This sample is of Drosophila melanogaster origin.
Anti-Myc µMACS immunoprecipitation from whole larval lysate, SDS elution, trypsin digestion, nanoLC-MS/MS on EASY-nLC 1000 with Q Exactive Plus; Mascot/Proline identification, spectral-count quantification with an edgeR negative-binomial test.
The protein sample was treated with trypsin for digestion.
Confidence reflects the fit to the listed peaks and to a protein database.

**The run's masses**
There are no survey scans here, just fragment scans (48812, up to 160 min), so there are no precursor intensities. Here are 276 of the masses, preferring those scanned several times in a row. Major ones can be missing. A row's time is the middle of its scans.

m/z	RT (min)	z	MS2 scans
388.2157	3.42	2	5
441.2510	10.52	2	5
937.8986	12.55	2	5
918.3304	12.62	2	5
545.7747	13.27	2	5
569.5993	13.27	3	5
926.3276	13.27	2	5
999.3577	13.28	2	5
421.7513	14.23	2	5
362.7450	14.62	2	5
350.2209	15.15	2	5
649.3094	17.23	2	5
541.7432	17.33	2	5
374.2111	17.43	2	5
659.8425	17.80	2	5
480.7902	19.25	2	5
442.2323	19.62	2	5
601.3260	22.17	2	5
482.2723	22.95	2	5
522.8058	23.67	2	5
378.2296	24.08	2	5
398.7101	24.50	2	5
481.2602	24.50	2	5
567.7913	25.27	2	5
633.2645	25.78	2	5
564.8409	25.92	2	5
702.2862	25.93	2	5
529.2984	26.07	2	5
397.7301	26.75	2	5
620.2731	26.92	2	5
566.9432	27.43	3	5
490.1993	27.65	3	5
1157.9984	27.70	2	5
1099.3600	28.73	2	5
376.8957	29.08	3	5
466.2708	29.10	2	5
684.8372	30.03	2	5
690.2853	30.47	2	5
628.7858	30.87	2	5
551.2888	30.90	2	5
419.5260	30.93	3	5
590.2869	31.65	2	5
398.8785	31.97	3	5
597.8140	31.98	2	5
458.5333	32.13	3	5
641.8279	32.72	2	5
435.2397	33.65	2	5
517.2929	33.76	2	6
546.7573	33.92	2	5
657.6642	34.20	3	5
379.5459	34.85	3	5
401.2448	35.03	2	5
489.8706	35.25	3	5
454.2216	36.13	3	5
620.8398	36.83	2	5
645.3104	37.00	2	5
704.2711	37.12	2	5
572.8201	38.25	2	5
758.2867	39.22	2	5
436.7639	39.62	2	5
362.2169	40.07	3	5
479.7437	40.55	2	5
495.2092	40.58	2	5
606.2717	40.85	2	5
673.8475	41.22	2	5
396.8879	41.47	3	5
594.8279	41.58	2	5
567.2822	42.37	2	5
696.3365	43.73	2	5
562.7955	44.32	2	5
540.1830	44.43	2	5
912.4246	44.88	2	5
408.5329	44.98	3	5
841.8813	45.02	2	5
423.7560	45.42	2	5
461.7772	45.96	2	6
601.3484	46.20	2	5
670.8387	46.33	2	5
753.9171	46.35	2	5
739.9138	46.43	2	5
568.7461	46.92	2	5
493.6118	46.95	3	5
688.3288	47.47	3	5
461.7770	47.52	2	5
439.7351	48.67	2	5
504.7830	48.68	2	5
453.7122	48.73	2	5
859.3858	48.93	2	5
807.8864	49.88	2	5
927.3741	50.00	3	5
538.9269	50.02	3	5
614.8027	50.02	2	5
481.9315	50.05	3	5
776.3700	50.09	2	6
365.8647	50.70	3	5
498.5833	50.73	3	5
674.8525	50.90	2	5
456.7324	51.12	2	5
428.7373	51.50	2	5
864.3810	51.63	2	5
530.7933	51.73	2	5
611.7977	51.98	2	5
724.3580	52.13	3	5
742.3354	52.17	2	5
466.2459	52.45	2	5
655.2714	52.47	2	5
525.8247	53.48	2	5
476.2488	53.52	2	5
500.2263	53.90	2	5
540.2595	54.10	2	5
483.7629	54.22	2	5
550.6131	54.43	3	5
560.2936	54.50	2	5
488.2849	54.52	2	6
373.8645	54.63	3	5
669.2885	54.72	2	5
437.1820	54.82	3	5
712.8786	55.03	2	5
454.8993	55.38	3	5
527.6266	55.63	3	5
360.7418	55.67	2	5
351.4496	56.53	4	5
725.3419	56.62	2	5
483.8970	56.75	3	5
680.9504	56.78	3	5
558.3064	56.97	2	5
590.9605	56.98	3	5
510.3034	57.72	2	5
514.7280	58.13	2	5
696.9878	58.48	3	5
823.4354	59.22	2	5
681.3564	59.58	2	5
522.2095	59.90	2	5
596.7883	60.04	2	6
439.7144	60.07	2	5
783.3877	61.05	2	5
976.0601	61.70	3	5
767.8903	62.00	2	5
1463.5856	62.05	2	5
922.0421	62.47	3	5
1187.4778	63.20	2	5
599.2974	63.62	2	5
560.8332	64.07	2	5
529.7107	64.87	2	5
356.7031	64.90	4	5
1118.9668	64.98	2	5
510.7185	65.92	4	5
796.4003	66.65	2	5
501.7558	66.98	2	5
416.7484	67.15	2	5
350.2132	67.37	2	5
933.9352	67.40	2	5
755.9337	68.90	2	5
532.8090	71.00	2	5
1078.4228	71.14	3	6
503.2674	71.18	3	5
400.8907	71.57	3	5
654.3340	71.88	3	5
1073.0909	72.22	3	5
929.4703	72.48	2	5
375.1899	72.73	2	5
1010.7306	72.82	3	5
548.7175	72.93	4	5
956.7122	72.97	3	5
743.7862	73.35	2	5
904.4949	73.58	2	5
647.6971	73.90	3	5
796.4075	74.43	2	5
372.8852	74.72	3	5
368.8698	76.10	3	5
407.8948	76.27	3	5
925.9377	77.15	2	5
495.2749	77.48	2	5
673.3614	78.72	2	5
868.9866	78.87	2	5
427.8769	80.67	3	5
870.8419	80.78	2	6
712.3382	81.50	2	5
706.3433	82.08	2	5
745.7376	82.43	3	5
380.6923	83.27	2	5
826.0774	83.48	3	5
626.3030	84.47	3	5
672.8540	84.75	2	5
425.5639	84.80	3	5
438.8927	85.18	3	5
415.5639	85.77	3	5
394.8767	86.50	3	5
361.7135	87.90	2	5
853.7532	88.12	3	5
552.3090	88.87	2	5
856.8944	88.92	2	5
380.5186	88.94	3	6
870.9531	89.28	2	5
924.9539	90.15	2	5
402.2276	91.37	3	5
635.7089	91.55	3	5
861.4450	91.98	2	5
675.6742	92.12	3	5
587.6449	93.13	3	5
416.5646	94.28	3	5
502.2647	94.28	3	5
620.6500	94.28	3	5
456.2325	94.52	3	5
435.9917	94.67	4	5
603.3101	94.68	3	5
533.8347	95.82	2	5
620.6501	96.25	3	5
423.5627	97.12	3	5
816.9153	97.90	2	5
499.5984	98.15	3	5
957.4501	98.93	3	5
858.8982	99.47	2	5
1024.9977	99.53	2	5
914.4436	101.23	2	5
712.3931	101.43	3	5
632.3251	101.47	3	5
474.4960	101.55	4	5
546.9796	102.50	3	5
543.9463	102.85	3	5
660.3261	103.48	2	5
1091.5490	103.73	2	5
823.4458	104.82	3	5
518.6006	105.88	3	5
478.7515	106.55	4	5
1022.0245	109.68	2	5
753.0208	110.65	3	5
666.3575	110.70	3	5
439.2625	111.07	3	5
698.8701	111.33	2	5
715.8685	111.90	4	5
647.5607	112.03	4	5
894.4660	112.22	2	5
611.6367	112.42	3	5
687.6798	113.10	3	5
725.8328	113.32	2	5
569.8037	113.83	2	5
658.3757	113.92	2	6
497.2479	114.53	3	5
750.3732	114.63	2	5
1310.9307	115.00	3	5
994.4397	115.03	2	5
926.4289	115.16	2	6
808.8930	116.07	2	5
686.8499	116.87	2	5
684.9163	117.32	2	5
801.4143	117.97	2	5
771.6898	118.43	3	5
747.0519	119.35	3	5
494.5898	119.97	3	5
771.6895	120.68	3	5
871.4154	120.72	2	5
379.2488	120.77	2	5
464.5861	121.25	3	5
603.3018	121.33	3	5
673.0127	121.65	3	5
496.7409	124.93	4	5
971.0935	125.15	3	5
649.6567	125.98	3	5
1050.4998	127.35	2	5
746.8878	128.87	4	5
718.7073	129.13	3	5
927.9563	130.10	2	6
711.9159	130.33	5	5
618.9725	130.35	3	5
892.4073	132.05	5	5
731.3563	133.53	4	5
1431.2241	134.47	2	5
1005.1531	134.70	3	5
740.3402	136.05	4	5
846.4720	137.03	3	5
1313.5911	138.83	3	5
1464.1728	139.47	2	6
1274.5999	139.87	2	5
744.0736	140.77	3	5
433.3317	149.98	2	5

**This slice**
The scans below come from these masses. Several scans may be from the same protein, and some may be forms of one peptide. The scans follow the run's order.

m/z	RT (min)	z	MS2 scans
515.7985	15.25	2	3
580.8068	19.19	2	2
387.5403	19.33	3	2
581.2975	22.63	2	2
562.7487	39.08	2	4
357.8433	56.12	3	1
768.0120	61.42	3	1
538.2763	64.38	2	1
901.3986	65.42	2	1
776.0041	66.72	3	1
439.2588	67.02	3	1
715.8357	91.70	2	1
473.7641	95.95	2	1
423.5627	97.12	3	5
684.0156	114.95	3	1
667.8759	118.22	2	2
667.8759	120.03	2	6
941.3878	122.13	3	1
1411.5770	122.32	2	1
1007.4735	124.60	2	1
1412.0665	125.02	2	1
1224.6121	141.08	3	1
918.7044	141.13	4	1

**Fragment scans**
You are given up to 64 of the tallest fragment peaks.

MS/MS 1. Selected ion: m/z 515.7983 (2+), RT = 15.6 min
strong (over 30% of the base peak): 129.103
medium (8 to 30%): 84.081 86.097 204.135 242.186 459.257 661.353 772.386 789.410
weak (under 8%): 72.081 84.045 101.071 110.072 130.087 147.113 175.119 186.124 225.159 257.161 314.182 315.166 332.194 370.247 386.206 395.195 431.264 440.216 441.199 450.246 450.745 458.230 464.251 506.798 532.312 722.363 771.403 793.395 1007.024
Identified fragments:
147.113	y1
204.135	y2
332.194	y3
431.264	y4
532.312	y5
661.353	y6
789.410	y7
459.257	y8++
242.186	b2
370.247	b3
129.103	y1-H2O
130.087	y1-NH3
186.124	y2-H2O
314.182	y3-H2O
315.166	y3-NH3
771.403	y7-H2O
772.386	y7-NH3
386.206	y7-H2O++
450.246	y8-H2O++
450.745	y8-NH3++
225.159	b2-NH3
506.798	prec-H2O++
257.161	int KQ
72.081	imm. V
84.045	imm. E-H2O
84.081	imm. K-NH3
86.097	imm. L/I
101.071	imm. Q
Candidate: LKQETVQGK (99%)
Source protein: Spectrin beta chain (beta-Spec, Q00963)

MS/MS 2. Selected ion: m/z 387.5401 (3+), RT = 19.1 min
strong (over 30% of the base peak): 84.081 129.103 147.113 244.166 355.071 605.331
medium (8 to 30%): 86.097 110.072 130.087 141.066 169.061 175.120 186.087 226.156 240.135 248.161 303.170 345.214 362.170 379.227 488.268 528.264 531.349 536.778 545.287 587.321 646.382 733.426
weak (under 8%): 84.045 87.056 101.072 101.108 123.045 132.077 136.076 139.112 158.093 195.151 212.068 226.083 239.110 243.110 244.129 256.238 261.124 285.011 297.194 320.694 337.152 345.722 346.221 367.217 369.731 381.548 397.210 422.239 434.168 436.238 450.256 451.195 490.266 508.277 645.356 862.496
Identified fragments:
147.113	y1
244.166	y2
345.214	y3
508.277	y4
605.331	y5
303.170	y5++
733.426	y6
367.217	y6++
488.268	y8++
545.287	y9++
186.087	b2
129.103	y1-H2O
130.087	y1-NH3
226.156	y2-H2O
490.266	y4-H2O
587.321	y5-H2O
422.239	y7-H2O++
536.778	y9-NH3++
169.061	b2-NH3
158.093	a2
362.170	int PYT
84.045	imm. Q-NH3
84.081	imm. K-NH3
87.056	imm. N
101.072	imm. Q
101.108	imm. K
136.076	imm. Y
Candidate: ANNQKPYTPK (99%)
Source protein: Spectrin beta chain (beta-Spec, Q00963)

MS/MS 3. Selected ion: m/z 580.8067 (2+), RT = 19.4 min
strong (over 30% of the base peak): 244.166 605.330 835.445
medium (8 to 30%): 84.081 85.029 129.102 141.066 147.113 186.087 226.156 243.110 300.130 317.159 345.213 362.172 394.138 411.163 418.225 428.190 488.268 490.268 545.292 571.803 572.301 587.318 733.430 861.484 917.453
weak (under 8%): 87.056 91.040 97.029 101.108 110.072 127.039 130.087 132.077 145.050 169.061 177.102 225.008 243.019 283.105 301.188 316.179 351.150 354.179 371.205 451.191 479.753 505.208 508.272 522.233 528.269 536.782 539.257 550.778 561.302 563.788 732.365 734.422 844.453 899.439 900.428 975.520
The same neutral mass as scan 2, in a different charge state and at about the same time. Shared peaks include that scan's b2, y1, y2, y3, y5, y6, y8++ and y9++.
Identified fragments:
147.113	y1
244.166	y2
345.213	y3
605.330	y5
733.430	y6
861.484	y7
975.520	y8
488.268	y8++
545.292	y9++
186.087	b2
300.130	b3
428.190	b4
917.453	b8
129.102	y1-H2O
130.087	y1-NH3
226.156	y2-H2O
490.268	y4-H2O
587.318	y5-H2O
844.453	y7-NH3
479.753	y8-NH3++
169.061	b2-NH3
283.105	b3-NH3
411.163	b4-NH3
539.257	b5-NH3
899.439	b8-H2O
900.428	b8-NH3
571.803	prec-H2O++
243.110	int NQ
362.172	int PYT
371.205	int NQK
84.081	imm. K-NH3
87.056	imm. N
101.108	imm. K
572.301	prec-H2O++ isotope
Candidate: ANNQKPYTPK (99%)
Source protein: Spectrin beta chain (beta-Spec, Q00963)

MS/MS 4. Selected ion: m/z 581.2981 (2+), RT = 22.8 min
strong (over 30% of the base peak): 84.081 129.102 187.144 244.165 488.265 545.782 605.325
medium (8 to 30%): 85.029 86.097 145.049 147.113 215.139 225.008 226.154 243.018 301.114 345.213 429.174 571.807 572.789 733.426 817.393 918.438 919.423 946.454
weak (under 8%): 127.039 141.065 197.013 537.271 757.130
Against scan 3, the neutral mass is about 0.98 Da heavier. The peaks in common include that scan's y1, y2, y3, y5, y6 and y8++. Moved by the same mass, divided by the ion's charge: scan 3's b3 to 301.114, b4 to 429.174, b8 to 918.438, y9++ to 545.782.
Identified fragments:
147.113	y1
244.165	y2
345.213	y3
605.325	y5
733.426	y6
488.265	y8++
545.782	y9++
301.114	b3
429.174	b4
817.393	b7
918.438	b8
129.102	y1-H2O
226.154	y2-H2O
537.271	y9-NH3++
572.789	prec-NH3++
84.081	imm. K-NH3
Candidate: AN(deam)NQKPYTPK (95%)
Source protein: Spectrin beta chain (beta-Spec, Q00963)

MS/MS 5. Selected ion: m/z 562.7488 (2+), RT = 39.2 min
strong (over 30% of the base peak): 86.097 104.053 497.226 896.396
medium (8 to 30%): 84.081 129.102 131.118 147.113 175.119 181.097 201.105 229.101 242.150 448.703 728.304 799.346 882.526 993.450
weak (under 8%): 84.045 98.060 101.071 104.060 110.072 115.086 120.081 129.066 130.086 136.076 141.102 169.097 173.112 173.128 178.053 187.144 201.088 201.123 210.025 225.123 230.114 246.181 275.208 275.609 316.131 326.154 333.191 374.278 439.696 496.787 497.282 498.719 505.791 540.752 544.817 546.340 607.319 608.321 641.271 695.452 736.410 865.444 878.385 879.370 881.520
Identified fragments: none made
Candidate: unknown

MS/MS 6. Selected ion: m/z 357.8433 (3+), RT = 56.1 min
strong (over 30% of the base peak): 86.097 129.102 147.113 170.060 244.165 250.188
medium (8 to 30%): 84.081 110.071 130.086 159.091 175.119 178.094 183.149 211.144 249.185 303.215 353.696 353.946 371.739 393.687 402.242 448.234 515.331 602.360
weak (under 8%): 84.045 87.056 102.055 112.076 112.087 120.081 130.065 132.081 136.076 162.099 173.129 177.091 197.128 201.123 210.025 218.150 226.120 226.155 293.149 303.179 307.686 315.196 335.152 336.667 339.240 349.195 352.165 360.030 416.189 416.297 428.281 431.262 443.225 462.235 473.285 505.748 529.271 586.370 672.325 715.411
Identified fragments:
175.119	y1
335.152	y2
448.234	y3
293.149	y4++
672.325	y5
336.667	y5++
393.687	y6++
443.225	y7++
352.165	prec-NH3+++
86.097	imm. L/I
87.056	imm. N
110.071	imm. H
112.087	imm. R-NH3
159.091	imm. W
Candidate: WVNSHLC(cam)R (99%)
Source protein: Spectrin beta chain (beta-Spec, Q00963)

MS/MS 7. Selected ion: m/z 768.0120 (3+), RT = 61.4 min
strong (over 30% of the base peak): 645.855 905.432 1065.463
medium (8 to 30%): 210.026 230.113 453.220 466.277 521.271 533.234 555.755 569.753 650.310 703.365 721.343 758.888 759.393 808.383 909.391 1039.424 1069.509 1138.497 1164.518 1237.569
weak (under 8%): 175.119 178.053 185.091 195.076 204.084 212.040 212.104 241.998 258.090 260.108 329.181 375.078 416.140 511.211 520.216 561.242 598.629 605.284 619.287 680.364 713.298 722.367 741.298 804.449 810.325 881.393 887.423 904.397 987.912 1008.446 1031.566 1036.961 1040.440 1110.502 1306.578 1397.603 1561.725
Identified fragments:
175.119	y1
521.271	y5
650.310	y6
721.343	y7
808.383	y8
905.432	y9
453.220	y9++
1065.463	y10
533.234	y10++
1164.518	y11
1561.725	y15
1036.961	y19++
230.113	b2
329.181	b3
741.298	b6
1039.424	b9
520.216	b9++
1138.497	b10
569.753	b10++
1237.569	b11
619.287	b11++
1397.603	b12
887.423	y9-H2O
212.104	b2-H2O
511.211	b9-H2O++
561.242	b10-NH3++
1110.502	a10
185.091	int PS
258.090	int C(cam)P
260.108	int VC(cam)
Candidate: TQVC(cam)DHPSNVVC(cam)PSAESASTR (99%)
Source protein: GRAAL2 protein (teq, Q9BI19)

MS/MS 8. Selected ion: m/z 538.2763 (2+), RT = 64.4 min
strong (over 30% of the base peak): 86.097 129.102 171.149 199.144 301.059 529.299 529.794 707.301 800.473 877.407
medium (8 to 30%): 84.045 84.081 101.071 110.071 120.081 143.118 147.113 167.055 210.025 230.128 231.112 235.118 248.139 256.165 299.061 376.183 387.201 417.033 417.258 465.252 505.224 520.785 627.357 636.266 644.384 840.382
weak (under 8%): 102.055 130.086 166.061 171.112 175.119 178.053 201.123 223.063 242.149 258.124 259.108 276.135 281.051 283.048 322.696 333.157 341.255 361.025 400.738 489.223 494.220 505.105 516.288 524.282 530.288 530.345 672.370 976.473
Identified fragments:
147.113	y1
376.183	y3
505.224	y4
636.266	y5
707.301	y6
877.407	y8
976.473	y9
199.144	b2
256.165	b3
129.102	y1-H2O
130.086	y1-NH3
171.149	a2
242.149	int GIA
84.045	imm. E-H2O
84.081	imm. K-NH3
86.097	imm. L/I
102.055	imm. E
Candidate: VVGIAMENDK (99%)
Source protein: Spectrin beta chain (beta-Spec, Q00963)
Probable co-eluting peptide: QFGVNLNRK, charge 2, m/z 538.30; its peaks: b2 276.135, b3 333.157, y3 417.258, y5 644.384, y7 800.473

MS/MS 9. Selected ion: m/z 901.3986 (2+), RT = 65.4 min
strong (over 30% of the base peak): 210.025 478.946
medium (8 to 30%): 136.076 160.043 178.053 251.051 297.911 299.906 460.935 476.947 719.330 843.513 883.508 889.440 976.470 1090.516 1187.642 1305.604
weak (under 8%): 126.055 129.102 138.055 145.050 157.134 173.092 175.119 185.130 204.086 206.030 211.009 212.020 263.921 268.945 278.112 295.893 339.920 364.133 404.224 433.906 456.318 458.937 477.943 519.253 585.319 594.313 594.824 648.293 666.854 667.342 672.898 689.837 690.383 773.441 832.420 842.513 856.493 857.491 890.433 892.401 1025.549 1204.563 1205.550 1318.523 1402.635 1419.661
Identified fragments:
175.119	y1
404.224	y3
519.253	y4
648.293	y5
719.330	y6
832.420	y7
889.440	y8
976.470	y9
1090.516	y10
1204.563	y11
1305.604	y12
1419.661	y13
1402.635	y13-NH3
364.133	b3-H2O
136.076	imm. Y
Candidate: MSYNTNNSGIAEDQTR selected as M+1 (99%)
Source protein: Cyclic AMP response element-binding protein B (CrebB, Q9VWW0)

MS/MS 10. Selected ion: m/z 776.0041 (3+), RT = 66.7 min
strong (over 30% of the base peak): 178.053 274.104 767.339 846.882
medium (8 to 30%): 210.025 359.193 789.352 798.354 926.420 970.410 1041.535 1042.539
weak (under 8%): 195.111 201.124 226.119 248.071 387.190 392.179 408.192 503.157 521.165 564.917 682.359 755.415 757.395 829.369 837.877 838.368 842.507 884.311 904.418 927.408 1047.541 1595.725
Identified fragments:
408.192	y3
767.339	y6
1595.725	y15
798.354	y15++
846.882	y16++
970.410	y18++
274.104	b3
387.190	b4
789.352	y15-H2O++
837.877	y16-H2O++
838.368	y16-NH3++
359.193	a4
195.111	int PP
201.124	int IS
226.119	int PGA
248.071	int SC(cam)
Candidate: TGDISC(cam)PPGASGNHAHPFDC(cam)TK (90%)
Source protein: GRAAL2 protein (teq, Q9BI19)

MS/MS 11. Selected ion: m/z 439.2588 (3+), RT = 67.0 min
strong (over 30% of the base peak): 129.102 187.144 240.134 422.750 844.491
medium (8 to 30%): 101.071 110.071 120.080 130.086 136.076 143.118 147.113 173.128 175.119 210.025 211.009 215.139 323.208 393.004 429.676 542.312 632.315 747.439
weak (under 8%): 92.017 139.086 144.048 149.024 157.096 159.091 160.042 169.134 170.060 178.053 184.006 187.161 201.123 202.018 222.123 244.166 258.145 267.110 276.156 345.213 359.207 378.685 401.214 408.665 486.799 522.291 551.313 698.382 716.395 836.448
Identified fragments:
147.113	y1
276.156	y2
522.291	y4
747.439	y6
844.491	y7
422.750	y7++
486.799	y8++
551.313	y9++
215.139	b2
129.102	y1-H2O
130.086	y1-NH3
258.145	y2-H2O
542.312	y9-H2O++
187.144	a2
323.208	int KPP
698.382	int PPKFVE
120.080	imm. F
Candidate: TIEKPPKFVEK (99%)
Source protein: Spectrin beta chain (beta-Spec, Q00963)

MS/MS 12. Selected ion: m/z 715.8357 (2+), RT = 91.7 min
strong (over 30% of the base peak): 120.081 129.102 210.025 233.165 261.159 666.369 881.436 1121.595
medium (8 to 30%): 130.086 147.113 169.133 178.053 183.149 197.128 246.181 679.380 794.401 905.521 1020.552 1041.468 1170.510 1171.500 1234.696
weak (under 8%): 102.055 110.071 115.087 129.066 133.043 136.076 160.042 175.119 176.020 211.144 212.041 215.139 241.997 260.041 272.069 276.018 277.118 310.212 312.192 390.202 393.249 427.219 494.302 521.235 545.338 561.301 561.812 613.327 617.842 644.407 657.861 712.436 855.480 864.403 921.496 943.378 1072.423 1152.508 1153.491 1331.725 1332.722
Identified fragments:
147.113	y1
246.181	y2
393.249	y3
494.302	y4
794.401	y7
881.436	y8
1041.468	y9
521.235	y9++
1170.510	y10
261.159	b2
390.202	b3
129.102	y1-H2O
130.086	y1-NH3
864.403	y8-NH3
1152.508	y10-H2O
1153.491	y10-NH3
233.165	a2
102.055	imm. E
120.081	imm. F
133.043	imm. C(cam)
Candidate: FLEC(cam)SNGETFVK (99%)
Source protein: GRAAL2 protein (teq, Q9BI19)

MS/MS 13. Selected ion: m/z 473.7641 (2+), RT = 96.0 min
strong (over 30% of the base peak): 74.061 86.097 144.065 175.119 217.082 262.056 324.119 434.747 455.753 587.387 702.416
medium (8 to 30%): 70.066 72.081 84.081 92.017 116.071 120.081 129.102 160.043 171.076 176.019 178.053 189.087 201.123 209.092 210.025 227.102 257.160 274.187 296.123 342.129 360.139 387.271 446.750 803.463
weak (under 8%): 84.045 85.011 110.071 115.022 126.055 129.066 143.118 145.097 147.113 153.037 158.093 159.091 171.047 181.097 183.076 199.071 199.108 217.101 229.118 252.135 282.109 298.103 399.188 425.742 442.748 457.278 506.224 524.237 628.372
Identified fragments:
175.119	y1
274.187	y2
387.271	y3
587.387	y5
702.416	y6
803.463	y7
144.065	b1
360.139	b3
158.093	y1-NH3
257.160	y2-NH3
457.278	y4-NH3
227.102	b2-H2O
342.129	b3-H2O
116.071	a1
189.087	int TD-CO
199.071	int TD-H2O
201.123	int IS
217.082	int TD
229.118	int DI
72.081	imm. V
74.061	imm. T
86.097	imm. L/I
Candidate: (ac)-TTDISIVR (99%)
Source protein: Spectrin beta chain (beta-Spec, Q00963)

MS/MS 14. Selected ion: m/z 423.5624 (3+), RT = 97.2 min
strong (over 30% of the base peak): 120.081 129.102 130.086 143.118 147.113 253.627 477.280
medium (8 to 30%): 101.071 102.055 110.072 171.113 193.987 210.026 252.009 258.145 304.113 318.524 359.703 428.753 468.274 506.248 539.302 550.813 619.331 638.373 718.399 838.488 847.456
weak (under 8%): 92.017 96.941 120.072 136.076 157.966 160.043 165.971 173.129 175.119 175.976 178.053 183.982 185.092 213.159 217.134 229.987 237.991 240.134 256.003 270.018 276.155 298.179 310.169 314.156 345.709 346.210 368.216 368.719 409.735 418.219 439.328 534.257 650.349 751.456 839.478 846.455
Identified fragments:
147.113	y1
276.155	y2
650.349	y5
506.248	b4
253.627	b4++
619.331	b5
310.169	b5++
718.399	b6
359.703	b6++
846.455	b7
129.102	y1-H2O
130.086	y1-NH3
258.145	y2-H2O
534.257	y4-NH3
101.071	imm. Q
102.055	imm. E
110.072	imm. H
120.081	imm. F
Candidate: HRPDLVQFEK (99%)
Source protein: Spectrin beta chain (beta-Spec, Q00963)

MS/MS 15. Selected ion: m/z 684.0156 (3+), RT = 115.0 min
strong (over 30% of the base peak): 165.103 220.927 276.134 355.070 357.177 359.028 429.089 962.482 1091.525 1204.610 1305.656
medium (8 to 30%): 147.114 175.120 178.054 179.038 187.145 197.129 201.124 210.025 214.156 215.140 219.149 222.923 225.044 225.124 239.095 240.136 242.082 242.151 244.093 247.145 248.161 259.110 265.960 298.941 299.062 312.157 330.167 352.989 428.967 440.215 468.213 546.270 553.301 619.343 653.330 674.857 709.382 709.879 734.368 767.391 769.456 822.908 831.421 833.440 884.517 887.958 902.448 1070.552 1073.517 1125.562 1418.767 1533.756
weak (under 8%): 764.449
Identified fragments:
147.114	y1
248.161	y2
619.343	y5
734.368	y6
833.440	y7
962.482	y8
1091.525	y9
546.270	y9++
1204.610	y10
1305.656	y11
653.330	y11++
709.879	y12++
1533.756	y13
767.391	y13++
831.421	y14++
887.958	y15++
276.134	b2
1073.517	y9-H2O
822.908	y14-NH3++
259.110	b2-NH3
1070.552	b9-H2O
187.145	int IT-CO
197.129	int IT-H2O
214.156	int QI-CO
215.140	int IT
242.151	int QI
244.093	int QD
312.157	int DIT-H2O
330.167	int DIT
357.177	int IQD
Candidate: FQIQDITIEEVDNKETK (99%)
Source protein: Spectrin beta chain (beta-Spec, Q00963)

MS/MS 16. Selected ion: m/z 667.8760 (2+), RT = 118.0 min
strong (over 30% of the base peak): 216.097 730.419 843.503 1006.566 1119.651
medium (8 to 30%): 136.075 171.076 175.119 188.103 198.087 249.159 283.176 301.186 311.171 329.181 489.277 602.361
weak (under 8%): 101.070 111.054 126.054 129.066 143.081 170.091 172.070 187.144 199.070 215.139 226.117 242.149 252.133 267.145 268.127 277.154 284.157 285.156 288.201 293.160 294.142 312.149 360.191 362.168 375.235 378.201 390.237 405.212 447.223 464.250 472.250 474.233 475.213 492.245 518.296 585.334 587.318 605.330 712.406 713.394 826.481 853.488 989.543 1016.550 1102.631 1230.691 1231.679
Identified fragments:
175.119	y1
843.503	y6
1006.566	y7
1119.651	y8
129.066	b2
216.097	b3
329.181	b4
492.245	b5
826.481	y6-NH3
989.543	y7-NH3
1102.631	y8-NH3
111.054	b2-H2O
198.087	b3-H2O
311.171	b4-H2O
474.233	b5-H2O
101.070	a2
188.103	a3
301.186	a4
464.250	a5
249.159	int LY-CO
277.154	int LY
136.075	imm. Y
Candidate: AGSLYRWRAVR (70%); alternatively none of these (30%)

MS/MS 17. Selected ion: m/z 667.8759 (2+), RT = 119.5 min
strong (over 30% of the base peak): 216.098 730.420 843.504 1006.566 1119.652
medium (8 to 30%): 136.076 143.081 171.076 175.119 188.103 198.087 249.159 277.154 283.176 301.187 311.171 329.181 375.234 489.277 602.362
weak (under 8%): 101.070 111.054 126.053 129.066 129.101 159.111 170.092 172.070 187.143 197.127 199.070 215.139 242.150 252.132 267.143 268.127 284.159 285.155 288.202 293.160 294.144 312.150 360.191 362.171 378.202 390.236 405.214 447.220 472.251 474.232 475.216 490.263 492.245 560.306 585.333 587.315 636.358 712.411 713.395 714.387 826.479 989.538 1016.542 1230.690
Identified fragments:
175.119	y1
843.504	y6
1006.566	y7
1119.652	y8
129.066	b2
216.098	b3
329.181	b4
492.245	b5
826.479	y6-NH3
989.538	y7-NH3
111.054	b2-H2O
198.087	b3-H2O
311.171	b4-H2O
474.232	b5-H2O
101.070	a2
188.103	a3
301.187	a4
249.159	int LY-CO
277.154	int LY
136.076	imm. Y
Candidate: AGSLYRWRAVR (70%); alternatively none of these (30%)

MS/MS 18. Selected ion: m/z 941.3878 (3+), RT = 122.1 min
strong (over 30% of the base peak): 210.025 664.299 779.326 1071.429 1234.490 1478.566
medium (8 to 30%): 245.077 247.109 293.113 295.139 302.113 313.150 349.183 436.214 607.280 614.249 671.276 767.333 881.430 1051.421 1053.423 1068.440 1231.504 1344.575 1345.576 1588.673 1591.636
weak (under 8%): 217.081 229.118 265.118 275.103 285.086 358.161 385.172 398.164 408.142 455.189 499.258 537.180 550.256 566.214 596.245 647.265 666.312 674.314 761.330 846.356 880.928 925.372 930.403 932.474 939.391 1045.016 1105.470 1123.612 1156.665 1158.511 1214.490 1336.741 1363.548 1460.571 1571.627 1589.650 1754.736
Identified fragments:
349.183	y3
436.214	y4
550.256	y5
607.280	y6
664.299	y7
779.326	y8
1071.429	y10
1234.490	y11
1363.548	y12
1478.566	y13
1591.636	y14
1754.736	y15
302.113	b2
614.249	b5
671.276	b6
939.391	b9
1068.440	b10
1231.504	b11
1344.575	b12
1588.673	b14
295.139	y6-H2O++
647.265	y7-NH3
761.330	y8-H2O
925.372	y9-NH3
1053.423	y10-H2O
1460.571	y13-H2O
596.245	b5-H2O
1051.421	b10-NH3
1214.490	b11-NH3
1571.627	b14-NH3
217.081	int DE-CO
229.118	int ID
245.077	int DE
265.118	int EY-CO
275.103	int EY-H2O
293.113	int EY
313.150	int PSQ
358.161	int IDE
398.164	int PGNE
408.142	int DEY
537.180	int DEYE
674.314	int PGNEYI
1345.576	b12 isotope
Candidate: WDPSQGPGNEYIDEYEYDGGNSSSR (99%)
Source protein: Spectrin beta chain (beta-Spec, Q00963)

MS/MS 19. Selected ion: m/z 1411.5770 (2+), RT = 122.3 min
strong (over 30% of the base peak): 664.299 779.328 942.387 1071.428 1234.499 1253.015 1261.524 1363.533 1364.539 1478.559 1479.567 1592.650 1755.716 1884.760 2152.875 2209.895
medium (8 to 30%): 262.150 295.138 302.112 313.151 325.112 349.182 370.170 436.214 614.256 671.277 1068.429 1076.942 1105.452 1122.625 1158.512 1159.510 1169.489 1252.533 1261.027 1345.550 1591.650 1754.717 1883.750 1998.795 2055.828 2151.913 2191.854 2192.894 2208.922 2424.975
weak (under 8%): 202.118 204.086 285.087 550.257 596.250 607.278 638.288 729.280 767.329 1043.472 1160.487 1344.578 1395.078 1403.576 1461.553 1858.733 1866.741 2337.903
Same neutral mass as scan 18, at another charge and at about the same time. The peaks in common include scan 18's y7, y8, y10, y11, y12, y13, y14 and y15.
Identified fragments:
262.150	y2
349.182	y3
436.214	y4
550.257	y5
607.278	y6
664.299	y7
779.328	y8
942.387	y9
1071.428	y10
1234.499	y11
1363.533	y12
1478.559	y13
1591.650	y14
1754.717	y15
1883.750	y16
1261.027	y23++
302.112	b2
614.256	b5
671.277	b6
1068.429	b10
1344.578	b12
1461.553	y13-NH3
1866.741	y16-NH3
2191.854	y20-NH3
596.250	b5-H2O
295.138	int PSQ-H2O
313.151	int PSQ
370.170	int PSQG
1364.539	y12 isotope
1479.567	y13 isotope
1592.650	y14 isotope
1755.716	y15 isotope
Candidate: WDPSQGPGNEYIDEYEYDGGNSSSR (99%)
Source protein: Spectrin beta chain (beta-Spec, Q00963)

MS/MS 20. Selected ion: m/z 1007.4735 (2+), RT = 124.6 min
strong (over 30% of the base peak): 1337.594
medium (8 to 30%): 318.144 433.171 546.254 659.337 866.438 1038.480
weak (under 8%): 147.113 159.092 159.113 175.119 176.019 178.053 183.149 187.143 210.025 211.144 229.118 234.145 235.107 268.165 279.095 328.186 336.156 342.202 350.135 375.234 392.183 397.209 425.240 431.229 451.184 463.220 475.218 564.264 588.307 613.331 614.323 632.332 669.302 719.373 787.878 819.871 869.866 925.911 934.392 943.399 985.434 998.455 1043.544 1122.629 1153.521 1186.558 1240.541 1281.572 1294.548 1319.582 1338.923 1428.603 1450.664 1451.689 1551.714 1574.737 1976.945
Identified fragments:
175.119	y1
375.234	y3
719.373	y7
866.438	y8
1038.480	y10
1153.521	y11
1240.541	y12
1337.594	y13
669.302	y13++
1450.664	y14
1551.714	y15
229.118	b2
392.183	b3
463.220	b4
564.264	b5
1319.582	y13-H2O
546.254	b5-H2O
659.337	b6-H2O
998.455	prec-H2O++
183.149	int IP-CO
211.144	int IP
235.107	int YA
279.095	int DY
318.144	int YAT-H2O
336.156	int YAT
350.135	int DYA
451.184	int DYAT
Candidate: LDYATIPSDGDFGTADSLR (99%)
Source protein: Translation initiation factor eIF2B subunit gamma (eIF2B-gamma-RA, Q95SC4)

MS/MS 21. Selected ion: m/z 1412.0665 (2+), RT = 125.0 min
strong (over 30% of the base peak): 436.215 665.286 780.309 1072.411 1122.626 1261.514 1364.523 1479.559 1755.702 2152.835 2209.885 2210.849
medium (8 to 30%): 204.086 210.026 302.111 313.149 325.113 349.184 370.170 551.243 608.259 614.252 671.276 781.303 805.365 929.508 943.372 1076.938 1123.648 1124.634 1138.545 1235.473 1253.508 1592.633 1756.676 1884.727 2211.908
Relative to scan 18, this peptide measures about 0.98 Da heavier. Shared peaks include that scan's b2, b5, b6, y3 and y4. Moved by the same mass: scan 18's y5 to 551.243, y6 to 608.259, y7 to 665.286, y8 to 780.309, y10 to 1072.411.
Identified fragments:
349.184	y3
436.215	y4
551.243	y5
608.259	y6
665.286	y7
780.309	y8
943.372	y9
1072.411	y10
1235.473	y11
1364.523	y12
1479.559	y13
1592.633	y14
1755.702	y15
1884.727	y16
2152.835	y19
1076.938	y19++
2209.885	y20
1261.514	y23++
302.111	b2
614.252	b5
671.276	b6
313.149	int PSQ
370.170	int PSQG
Candidate: WDPSQGPGNEYIDEYEYDGGN(deam)SSSR (99%)
Source protein: Spectrin beta chain (beta-Spec, Q00963)

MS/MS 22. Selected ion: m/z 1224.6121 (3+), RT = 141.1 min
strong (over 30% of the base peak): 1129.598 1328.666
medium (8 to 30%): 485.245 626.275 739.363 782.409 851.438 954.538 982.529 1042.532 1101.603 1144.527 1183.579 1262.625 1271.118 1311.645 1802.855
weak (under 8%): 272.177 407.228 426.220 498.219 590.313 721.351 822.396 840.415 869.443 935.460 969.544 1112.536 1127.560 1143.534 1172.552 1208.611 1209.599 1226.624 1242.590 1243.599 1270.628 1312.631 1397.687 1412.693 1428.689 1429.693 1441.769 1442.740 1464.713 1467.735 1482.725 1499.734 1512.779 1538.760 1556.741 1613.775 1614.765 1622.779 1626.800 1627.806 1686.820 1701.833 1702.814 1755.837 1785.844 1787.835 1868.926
Identified fragments:
1183.579	y10
1311.645	y11
1467.735	y13
1538.760	y14
1464.713	y26++
1686.820	y30++
1129.598	b10
1429.693	b26++
1613.775	y29-NH3++
1397.687	b12-NH3
1802.855	b15-NH3
1328.666	b24-H2O++
272.177	a2
Candidate: WIETTIQSLGEREFENSLAGVQGQLAQFSNYR (90%)
Source protein: Spectrin beta chain (beta-Spec, Q00963)

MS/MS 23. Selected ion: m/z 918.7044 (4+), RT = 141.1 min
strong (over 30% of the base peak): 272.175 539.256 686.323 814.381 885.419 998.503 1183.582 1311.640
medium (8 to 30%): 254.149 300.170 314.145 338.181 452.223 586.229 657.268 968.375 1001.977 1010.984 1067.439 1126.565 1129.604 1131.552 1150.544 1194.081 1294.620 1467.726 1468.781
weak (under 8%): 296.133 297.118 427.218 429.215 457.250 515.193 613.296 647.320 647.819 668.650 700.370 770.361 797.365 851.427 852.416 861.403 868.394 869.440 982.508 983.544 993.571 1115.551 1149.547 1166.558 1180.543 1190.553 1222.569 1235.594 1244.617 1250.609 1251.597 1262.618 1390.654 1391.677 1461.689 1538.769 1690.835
Same neutral mass as scan 22, at another charge and at about the same time. The peaks in common include that scan's y10, y11, y13 and y14.
Identified fragments:
338.181	y2
452.223	y3
539.256	y4
686.323	y5
814.381	y6
885.419	y7
998.503	y8
1126.565	y9
1183.582	y10
1311.640	y11
1467.726	y13
1538.769	y14
300.170	b2
429.215	b3
1690.835	b14
1010.984	b17++
1131.552	b20++
868.394	y7-NH3
1166.558	y10-NH3
1294.620	y11-NH3
647.320	y11-H2O++
1391.677	y25-H2O++
613.296	b5-H2O
1001.977	b17-H2O++
272.175	a2
314.145	int QGQ
647.819	y11-H2O++ isotope
Candidate: WIETTIQSLGEREFENSLAGVQGQLAQFSNYR (99%)
Source protein: Spectrin beta chain (beta-Spec, Q00963)

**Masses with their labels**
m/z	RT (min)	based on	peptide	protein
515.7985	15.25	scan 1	LKQETVQGK	beta-Spec
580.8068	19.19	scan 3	ANNQKPYTPK	beta-Spec
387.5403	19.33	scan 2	ANNQKPYTPK	beta-Spec
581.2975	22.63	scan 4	AN(deam)NQKPYTPK	beta-Spec
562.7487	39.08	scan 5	not assigned	-
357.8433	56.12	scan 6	WVNSHLC(cam)R	beta-Spec
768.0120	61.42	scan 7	TQVC(cam)DHPSNVVC(cam)PSAESASTR	teq
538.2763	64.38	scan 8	VVGIAMENDK	beta-Spec
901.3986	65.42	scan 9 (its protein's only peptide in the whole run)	MSYNTNNSGIAEDQTR selected as M+1	CrebB (rests on one peptide)
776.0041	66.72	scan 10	TGDISC(cam)PPGASGNHAHPFDC(cam)TK	teq
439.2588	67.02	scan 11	TIEKPPKFVEK	beta-Spec
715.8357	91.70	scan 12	FLEC(cam)SNGETFVK	teq
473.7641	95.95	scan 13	(ac)-TTDISIVR	beta-Spec
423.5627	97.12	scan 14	HRPDLVQFEK	beta-Spec
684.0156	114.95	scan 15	FQIQDITIEEVDNKETK	beta-Spec
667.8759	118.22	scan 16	AGSLYRWRAVR (uncertain)	-
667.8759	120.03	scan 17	AGSLYRWRAVR (uncertain)	-
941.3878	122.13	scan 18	WDPSQGPGNEYIDEYEYDGGNSSSR	beta-Spec
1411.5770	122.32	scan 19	WDPSQGPGNEYIDEYEYDGGNSSSR	beta-Spec
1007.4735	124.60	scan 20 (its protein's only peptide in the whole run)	LDYATIPSDGDFGTADSLR	eIF2B-gamma-RA (rests on one peptide)
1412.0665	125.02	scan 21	WDPSQGPGNEYIDEYEYDGGN(deam)SSSR	beta-Spec
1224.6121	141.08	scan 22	WIETTIQSLGEREFENSLAGVQGQLAQFSNYR	beta-Spec
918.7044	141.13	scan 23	WIETTIQSLGEREFENSLAGVQGQLAQFSNYR	beta-Spec

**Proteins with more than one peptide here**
- Scans 1, 2, 3, 4, 6, 8, 11, 13, 14, 15, 18, 19, 21, 22 and 23: 10 peptides of Spectrin beta chain (beta-Spec, Q00963). These scans cover residues 2-34, 59-66, 153-169, 211-220, 276-284, 289-298, 313-355 and 371-380 of its 2291 residues.
- Scans 7, 10 and 12: 3 peptides of GRAAL2 protein (teq, Q9BI19). These scans cover residues 105-125 and 603-636 of its 2382 residues.